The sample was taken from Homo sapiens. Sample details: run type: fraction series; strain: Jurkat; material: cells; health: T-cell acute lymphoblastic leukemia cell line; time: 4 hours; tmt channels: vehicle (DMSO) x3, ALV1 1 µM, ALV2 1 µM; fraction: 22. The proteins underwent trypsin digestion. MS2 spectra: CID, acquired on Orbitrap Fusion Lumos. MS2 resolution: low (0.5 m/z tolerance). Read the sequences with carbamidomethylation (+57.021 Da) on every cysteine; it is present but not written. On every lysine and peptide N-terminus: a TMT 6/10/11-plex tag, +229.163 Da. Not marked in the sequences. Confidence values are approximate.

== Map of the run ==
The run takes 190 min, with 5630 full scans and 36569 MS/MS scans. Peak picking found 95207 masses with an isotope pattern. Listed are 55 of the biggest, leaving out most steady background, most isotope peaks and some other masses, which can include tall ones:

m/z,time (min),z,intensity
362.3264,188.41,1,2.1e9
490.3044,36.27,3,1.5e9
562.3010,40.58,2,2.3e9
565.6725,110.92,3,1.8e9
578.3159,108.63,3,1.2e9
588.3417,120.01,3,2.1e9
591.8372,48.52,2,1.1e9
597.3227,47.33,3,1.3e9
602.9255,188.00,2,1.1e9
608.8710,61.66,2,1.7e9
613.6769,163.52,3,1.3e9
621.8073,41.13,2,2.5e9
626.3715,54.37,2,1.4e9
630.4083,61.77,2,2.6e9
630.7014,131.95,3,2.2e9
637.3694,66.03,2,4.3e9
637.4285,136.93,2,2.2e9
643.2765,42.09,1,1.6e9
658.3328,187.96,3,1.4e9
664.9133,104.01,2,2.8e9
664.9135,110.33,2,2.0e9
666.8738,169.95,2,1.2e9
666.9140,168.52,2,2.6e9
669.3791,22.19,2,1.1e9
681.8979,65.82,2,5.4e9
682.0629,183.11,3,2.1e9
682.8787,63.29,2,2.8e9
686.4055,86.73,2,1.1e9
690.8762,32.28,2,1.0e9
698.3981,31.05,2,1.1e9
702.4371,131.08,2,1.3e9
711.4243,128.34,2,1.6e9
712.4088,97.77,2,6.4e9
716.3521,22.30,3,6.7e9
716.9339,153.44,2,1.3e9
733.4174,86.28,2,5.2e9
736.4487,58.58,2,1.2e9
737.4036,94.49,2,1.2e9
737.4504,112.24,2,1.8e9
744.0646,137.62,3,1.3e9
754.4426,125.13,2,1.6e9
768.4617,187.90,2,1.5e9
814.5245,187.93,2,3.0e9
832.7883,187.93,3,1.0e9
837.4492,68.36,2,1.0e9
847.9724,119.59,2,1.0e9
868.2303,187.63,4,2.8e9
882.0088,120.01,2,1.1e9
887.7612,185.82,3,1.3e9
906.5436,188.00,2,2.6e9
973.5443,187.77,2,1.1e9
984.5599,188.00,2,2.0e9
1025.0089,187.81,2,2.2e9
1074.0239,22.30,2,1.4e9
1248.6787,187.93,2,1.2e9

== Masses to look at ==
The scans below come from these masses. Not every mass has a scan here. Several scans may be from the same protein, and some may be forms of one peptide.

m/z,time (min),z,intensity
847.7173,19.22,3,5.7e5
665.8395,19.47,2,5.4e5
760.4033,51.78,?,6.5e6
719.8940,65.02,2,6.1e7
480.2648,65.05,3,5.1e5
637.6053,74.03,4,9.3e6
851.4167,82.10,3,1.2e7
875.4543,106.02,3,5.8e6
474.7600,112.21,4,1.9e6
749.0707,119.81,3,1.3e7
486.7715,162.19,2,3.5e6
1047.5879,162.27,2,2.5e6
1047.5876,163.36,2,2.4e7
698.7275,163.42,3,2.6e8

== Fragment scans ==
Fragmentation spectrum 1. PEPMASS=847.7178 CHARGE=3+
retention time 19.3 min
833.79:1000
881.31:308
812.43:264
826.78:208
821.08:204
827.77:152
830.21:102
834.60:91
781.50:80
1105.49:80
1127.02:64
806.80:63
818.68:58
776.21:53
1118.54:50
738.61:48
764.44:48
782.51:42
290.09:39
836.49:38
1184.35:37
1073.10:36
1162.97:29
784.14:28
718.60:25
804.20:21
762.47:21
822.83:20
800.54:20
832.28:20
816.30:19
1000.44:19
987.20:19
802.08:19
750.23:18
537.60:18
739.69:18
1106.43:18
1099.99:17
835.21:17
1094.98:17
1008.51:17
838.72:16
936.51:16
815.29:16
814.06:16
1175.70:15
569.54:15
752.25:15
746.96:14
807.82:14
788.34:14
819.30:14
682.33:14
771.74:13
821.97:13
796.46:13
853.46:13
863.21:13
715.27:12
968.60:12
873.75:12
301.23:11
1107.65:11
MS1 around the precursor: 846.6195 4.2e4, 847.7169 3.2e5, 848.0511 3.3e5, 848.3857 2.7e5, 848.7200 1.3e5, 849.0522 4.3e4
Peak labels: none
Best match: unknown

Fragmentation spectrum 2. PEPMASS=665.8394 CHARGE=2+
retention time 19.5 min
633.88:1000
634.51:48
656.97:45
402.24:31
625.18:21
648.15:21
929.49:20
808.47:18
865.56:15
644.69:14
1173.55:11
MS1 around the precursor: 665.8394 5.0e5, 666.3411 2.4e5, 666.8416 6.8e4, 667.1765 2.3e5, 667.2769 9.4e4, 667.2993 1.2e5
Peak labels: 402.24 b2; 634.51 y3-H2O; 656.97 parent-H2O^2; 808.47 b5; 929.49 y5
Best match: GDNYEM[Oxidation]K (very likely, 90%)
From: Guanine nucleotide exchange factor VAV3 (VAV3, Q9UKW4)

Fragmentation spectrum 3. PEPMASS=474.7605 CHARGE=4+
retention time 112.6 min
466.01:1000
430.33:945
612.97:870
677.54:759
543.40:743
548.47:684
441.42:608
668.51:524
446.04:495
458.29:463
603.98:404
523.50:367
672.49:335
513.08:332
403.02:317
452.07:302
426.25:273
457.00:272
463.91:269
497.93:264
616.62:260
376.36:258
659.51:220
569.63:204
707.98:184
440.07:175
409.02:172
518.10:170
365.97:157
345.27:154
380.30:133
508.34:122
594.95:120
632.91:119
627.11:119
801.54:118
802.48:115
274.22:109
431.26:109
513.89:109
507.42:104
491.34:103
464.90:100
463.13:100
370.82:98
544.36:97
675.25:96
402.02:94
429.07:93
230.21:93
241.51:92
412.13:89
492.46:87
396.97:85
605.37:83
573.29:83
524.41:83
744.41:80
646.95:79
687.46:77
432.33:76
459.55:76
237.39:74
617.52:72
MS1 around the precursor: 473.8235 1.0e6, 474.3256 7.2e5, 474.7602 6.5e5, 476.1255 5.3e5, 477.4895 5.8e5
Peak labels: 274.22 y2; 345.27 y3; 430.33 b2; 431.26 b2 iso1; 441.42 y7^2; 452.07 y11^3 or b6^2; 497.93 y8^2; 508.34 b7^2; 543.40 b3; 544.36 b3 iso1; 548.47 y9^2; 612.97 y10^2; 672.49 b4; 677.54 y11^2; 707.98 b10^2; 744.41 y6; 801.54 b5
Best match: SLLEETLHFDHAVR (near certain, 99%)
From: U3 small nucleolar ribonucleoprotein protein MPP10 (MPHOSPH10, O00566)

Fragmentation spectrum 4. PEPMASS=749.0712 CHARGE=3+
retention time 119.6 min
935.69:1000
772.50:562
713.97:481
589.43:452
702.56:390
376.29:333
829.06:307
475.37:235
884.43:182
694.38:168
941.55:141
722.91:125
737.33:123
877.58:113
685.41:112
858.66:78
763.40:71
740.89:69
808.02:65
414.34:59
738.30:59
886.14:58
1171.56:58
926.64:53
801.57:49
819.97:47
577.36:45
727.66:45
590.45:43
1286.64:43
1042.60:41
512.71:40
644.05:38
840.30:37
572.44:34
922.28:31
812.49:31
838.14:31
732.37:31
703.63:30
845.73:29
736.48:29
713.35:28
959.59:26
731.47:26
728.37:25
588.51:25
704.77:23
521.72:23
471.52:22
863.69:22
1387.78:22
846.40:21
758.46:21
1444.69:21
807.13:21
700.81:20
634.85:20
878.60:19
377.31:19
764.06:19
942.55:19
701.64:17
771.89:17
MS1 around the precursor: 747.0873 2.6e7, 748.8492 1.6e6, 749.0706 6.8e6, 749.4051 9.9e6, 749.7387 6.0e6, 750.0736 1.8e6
Peak labels: 376.29 y1; 377.31 y1 iso1; 414.34 b2; 475.37 y2; 572.44 y3-NH3; 577.36 b9-H2O^2; 589.43 y3; 590.45 y3 iso1; 685.41 b11-H2O^2 or y4-NH3; 694.38 b11^2; 702.56 y4; 703.63 y4 iso1; 713.97 b12-H2O^2; 722.91 b12^2; 763.40 b13-H2O^2; 772.50 b13^2; 801.57 y5; 812.49 b6; 819.97 b14-H2O^2; 829.06 b14^2; 858.66 y6; 886.14 b15^2; 926.64 b16-H2O^2; 935.69 b16^2; 941.55 b7; 942.55 b7 iso1; 959.59 y7; 1042.60 b8; 1171.56 b9; 1286.64 b10; 1387.78 b11; 1444.69 b12
Best match: ALPDDAETEDTGVLNVK (near certain, 99%)
From: U3 small nucleolar ribonucleoprotein protein MPP10 (MPHOSPH10, O00566)

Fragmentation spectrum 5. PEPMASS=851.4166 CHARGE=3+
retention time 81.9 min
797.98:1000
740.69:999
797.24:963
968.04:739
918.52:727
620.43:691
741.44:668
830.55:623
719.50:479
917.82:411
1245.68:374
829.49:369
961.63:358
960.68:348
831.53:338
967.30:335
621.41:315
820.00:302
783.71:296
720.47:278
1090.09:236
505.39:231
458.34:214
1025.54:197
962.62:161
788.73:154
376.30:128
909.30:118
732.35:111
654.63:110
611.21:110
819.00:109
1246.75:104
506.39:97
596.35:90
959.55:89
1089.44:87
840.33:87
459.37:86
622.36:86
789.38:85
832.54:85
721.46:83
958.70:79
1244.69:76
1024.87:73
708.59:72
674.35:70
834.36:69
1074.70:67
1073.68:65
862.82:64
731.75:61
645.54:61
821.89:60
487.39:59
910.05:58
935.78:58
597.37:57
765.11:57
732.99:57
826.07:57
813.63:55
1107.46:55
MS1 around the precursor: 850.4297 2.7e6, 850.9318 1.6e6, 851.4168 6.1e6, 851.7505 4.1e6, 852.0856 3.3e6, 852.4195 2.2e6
Peak labels: 376.30 y1; 487.39 y2-H2O; 505.39 y2; 506.39 y2 iso1; 596.35 b3; 620.43 y3; 621.41 y3 iso1; 645.54 b9-H2O^2; 654.63 b9^2; 719.50 y4; 720.47 y4 iso1; 740.69 b11^2; 788.73 y12-H2O^2 or b12-NH3^2; 797.24 b12^2 or y12^2; 830.55 y5-NH3; 831.53 y5-NH3 iso1; 917.82 b14^2; 959.55 b6; 960.68 y6; 967.30 b15^2; 1073.68 y7; 1089.44 b7-NH3 or b17^2; 1245.68 y9; 1246.75 y9 iso1
Best match: NHDEM[Oxidation]SFNSGDIIQVDEK (near certain, 99%)
From: Intersectin-2 (ITSN2, Q9NZM3)

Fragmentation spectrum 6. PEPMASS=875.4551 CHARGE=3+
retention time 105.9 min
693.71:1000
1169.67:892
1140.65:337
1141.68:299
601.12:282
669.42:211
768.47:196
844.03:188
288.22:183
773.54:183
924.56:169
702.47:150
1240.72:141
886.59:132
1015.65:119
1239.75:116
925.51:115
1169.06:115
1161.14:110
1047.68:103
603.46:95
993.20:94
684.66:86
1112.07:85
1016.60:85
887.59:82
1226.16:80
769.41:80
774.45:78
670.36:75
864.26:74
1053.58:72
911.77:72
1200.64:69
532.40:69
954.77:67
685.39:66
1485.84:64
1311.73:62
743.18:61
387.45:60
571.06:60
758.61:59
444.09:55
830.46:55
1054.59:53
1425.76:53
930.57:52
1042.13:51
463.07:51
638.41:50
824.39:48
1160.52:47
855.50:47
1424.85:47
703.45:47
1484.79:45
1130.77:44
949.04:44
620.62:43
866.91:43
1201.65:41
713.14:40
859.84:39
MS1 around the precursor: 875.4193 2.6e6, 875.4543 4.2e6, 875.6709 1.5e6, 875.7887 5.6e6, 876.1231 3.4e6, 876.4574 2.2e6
Peak labels: 288.22 y2; 532.40 y4; 571.06 y10^2; 601.12 b10^2; 603.46 b4; 620.62 y11^2; 669.42 y5; 670.36 y5 iso1; 684.66 b12-H2O^2; 693.71 b12^2; 702.47 b5; 703.45 b5 iso1; 713.14 y13^2; 743.18 b13^2; 768.47 y6; 769.41 y6 iso1; 773.54 b6; 774.45 b6 iso1; 886.59 b7; 887.59 b7 iso1; 924.56 y8; 925.51 y8 iso1; 1015.65 b8; 1016.60 b8 iso1; 1053.58 y9; 1054.59 y9 iso1; 1140.65 y10; 1141.68 y10 iso1; 1169.06 b21^2; 1200.64 b10; 1201.65 b10 iso1; 1239.75 y11; 1424.85 y13; 1484.79 b13
Best match: ASSQVALENANAVSEGVVHEDLR (near certain, 99%)
From: Nucleolar protein 56 (NOP56, O00567)

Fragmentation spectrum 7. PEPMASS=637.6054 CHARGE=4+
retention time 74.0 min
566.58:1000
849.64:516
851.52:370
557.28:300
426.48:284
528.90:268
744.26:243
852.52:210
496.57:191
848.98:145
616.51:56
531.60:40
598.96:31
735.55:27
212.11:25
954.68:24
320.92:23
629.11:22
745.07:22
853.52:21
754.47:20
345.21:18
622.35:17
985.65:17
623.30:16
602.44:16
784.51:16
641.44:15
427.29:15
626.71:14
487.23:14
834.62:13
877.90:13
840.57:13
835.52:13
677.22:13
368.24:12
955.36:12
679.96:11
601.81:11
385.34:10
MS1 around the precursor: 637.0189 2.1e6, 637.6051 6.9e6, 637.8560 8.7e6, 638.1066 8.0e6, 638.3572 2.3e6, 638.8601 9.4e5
Peak labels: 320.92 y6^2; 426.48 y8^2; 496.57 b11^3; 528.90 b12^3; 531.60 y10^2; 566.58 b13^3; 598.96 b14^3; 744.26 b11^2; 754.47 y7; 848.98 b13^2; 851.52 y8; 852.52 y8 iso1; 954.68 b15^2
Best match: DPVQDHRPLAQPLPNPSAPLR (near certain, 99%)
From: Katanin p80 WD40 repeat-containing subunit B1 (KATNB1, Q9BVA0)

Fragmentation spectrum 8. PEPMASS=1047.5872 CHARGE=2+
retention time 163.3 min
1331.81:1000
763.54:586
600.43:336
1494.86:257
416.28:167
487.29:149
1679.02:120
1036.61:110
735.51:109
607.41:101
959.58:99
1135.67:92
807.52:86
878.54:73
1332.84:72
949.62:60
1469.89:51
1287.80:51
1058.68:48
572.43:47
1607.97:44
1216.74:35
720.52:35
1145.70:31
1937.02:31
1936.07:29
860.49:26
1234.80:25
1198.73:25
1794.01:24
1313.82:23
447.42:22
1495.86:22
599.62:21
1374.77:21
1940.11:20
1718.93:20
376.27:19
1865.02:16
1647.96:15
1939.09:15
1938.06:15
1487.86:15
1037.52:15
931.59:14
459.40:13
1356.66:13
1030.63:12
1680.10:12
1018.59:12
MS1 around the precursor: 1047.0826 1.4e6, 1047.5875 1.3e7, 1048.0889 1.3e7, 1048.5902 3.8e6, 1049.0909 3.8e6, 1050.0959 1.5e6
Peak labels: 376.27 y1; 416.28 b2; 447.42 y2; 459.40 a3; 487.29 b3; 572.43 a4; 600.43 b4; 607.41 y3; 720.52 y4; 735.51 a5; 763.54 b5; 807.52 y5; 860.49 b6; 878.54 y6; 949.62 y7; 959.58 b7; 1018.59 y8-H2O; 1036.61 y8; 1037.52 y8 iso1; 1058.68 b8; 1135.67 y9; 1145.70 b9; 1198.73 b10-H2O; 1234.80 y10; 1287.80 b11; 1313.82 y11-H2O; 1331.81 y11; 1332.84 y11 iso1; 1374.77 b12; 1469.89 b13-H2O; 1487.86 b13; 1494.86 y12; 1495.86 y12 iso1; 1607.97 y13; 1647.96 b14; 1679.02 y14; 1680.10 y14 iso1; 1718.93 b15; 1794.01 y15
Best match: ADALYPVVSAASICAK (near certain, 99%)
From: Ribonuclease H2 subunit A (RNASEH2A, O75792)

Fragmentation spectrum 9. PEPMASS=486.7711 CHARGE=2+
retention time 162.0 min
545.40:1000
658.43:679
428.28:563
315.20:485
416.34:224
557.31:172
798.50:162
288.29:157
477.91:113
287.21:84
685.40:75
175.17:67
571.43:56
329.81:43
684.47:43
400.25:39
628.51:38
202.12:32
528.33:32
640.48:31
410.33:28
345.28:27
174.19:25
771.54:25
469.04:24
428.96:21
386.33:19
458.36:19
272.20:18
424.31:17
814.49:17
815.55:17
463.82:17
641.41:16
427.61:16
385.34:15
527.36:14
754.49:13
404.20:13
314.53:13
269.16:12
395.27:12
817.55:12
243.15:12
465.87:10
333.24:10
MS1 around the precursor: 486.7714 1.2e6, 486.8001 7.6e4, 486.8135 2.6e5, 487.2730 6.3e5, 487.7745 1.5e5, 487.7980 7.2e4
Peak labels: none
Best match: no peptide assigned

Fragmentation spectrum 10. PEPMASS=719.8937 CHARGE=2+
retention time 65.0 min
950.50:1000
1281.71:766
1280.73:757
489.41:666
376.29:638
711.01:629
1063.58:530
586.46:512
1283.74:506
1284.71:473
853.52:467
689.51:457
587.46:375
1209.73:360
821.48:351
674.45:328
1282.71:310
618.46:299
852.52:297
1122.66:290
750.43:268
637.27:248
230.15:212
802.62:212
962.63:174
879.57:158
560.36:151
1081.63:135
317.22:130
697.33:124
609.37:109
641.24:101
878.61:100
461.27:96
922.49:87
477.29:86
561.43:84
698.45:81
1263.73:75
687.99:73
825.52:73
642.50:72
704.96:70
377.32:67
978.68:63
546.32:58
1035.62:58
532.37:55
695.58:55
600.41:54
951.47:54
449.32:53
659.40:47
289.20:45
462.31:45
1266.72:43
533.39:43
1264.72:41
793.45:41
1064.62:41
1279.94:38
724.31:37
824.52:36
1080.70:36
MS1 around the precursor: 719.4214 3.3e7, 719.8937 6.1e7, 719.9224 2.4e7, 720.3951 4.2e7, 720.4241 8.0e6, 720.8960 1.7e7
Peak labels: 289.20 a1; 317.22 b1; 376.29 y1; 377.32 y1 iso1; 449.32 a2; 477.29 b2; 489.41 y2; 600.41 y3-H2O; 609.37 a3; 618.46 y3; 637.27 b3; 689.51 y4; 711.01 parent-H2O^2; 750.43 b4; 793.45 a5; 802.62 y5; 821.48 b5; 922.49 a6; 950.50 b6; 951.47 b6 iso1; 962.63 y6; 1035.62 a7; 1063.58 b7; 1064.62 b7 iso1; 1122.66 y7
Best match: SCCLAEIK (near certain, 99%)
From: Guanine nucleotide exchange factor VAV3 (VAV3, Q9UKW4)

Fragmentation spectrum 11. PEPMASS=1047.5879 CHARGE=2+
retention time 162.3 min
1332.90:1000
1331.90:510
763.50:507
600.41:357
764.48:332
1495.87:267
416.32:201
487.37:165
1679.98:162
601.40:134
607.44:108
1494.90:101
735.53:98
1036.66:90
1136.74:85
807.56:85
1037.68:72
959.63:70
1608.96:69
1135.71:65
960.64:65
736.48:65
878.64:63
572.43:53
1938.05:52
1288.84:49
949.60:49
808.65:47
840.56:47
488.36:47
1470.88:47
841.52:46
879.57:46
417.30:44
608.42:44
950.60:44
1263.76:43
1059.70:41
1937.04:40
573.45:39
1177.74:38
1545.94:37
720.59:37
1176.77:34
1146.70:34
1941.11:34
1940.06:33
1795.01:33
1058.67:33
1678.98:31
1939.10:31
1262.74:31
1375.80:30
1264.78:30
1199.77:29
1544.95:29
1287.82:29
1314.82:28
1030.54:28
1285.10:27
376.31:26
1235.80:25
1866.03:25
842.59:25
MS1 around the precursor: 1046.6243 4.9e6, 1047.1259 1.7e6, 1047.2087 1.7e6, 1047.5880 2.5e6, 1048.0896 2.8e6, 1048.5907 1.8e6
The same precursor as scan 8. The peaks in common include that scan's y5, y6, y7, y8, y9, y11, y12 and y14.
Peak labels: 376.31 y1; 416.32 b2; 417.30 b2 iso1; 487.37 b3; 488.36 b3 iso1; 572.43 a4; 600.41 b4; 601.40 b4 iso1; 607.44 y3; 608.42 y3 iso1; 720.59 y4; 735.53 a5; 763.50 b5; 807.56 y5; 808.65 y5 iso1; 878.64 y6; 879.57 y6 iso1; 949.60 y7; 959.63 b7; 1036.66 y8; 1037.68 y8 iso1; 1058.67 b8; 1135.71 y9; 1199.77 b10-NH3; 1287.82 b11; 1314.82 y11-NH3; 1331.90 y11; 1470.88 b13-NH3; 1494.90 y12; 1678.98 y14
Best match: ADALYPVVSAASICAK (near certain, 99%)
From: Ribonuclease H2 subunit A (RNASEH2A, O75792)

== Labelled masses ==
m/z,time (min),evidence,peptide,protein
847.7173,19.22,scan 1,no label,-
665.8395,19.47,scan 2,GDNYEM[Oxidation]K,VAV3
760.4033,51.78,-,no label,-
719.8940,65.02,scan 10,SCCLAEIK,VAV3
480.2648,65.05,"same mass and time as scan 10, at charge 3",SCCLAEIK,VAV3
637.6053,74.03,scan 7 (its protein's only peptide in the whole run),DPVQDHRPLAQPLPNPSAPLR,KATNB1 (rests on one peptide)
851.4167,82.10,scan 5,NHDEM[Oxidation]SFNSGDIIQVDEK,ITSN2
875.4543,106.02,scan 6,ASSQVALENANAVSEGVVHEDLR,NOP56
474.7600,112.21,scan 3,SLLEETLHFDHAVR,MPHOSPH10
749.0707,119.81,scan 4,ALPDDAETEDTGVLNVK,MPHOSPH10
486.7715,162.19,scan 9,no label,-
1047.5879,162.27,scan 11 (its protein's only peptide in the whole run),ADALYPVVSAASICAK,RNASEH2A (rests on one peptide)
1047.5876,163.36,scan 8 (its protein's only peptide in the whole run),ADALYPVVSAASICAK,RNASEH2A (rests on one peptide)
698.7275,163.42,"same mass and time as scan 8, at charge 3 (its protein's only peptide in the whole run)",ADALYPVVSAASICAK,RNASEH2A (rests on one peptide)

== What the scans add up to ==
- Scans 2 and 10: 2 peptides of Guanine nucleotide exchange factor VAV3 (VAV3, Q9UKW4). These scans cover residues 194-201 and 436-442 of its 847 residues.
- Scans 3 and 4: 2 peptides of U3 small nucleolar ribonucleoprotein protein MPP10 (MPHOSPH10, O00566). These scans cover residues 334-350 and 399-412 of its 681 residues.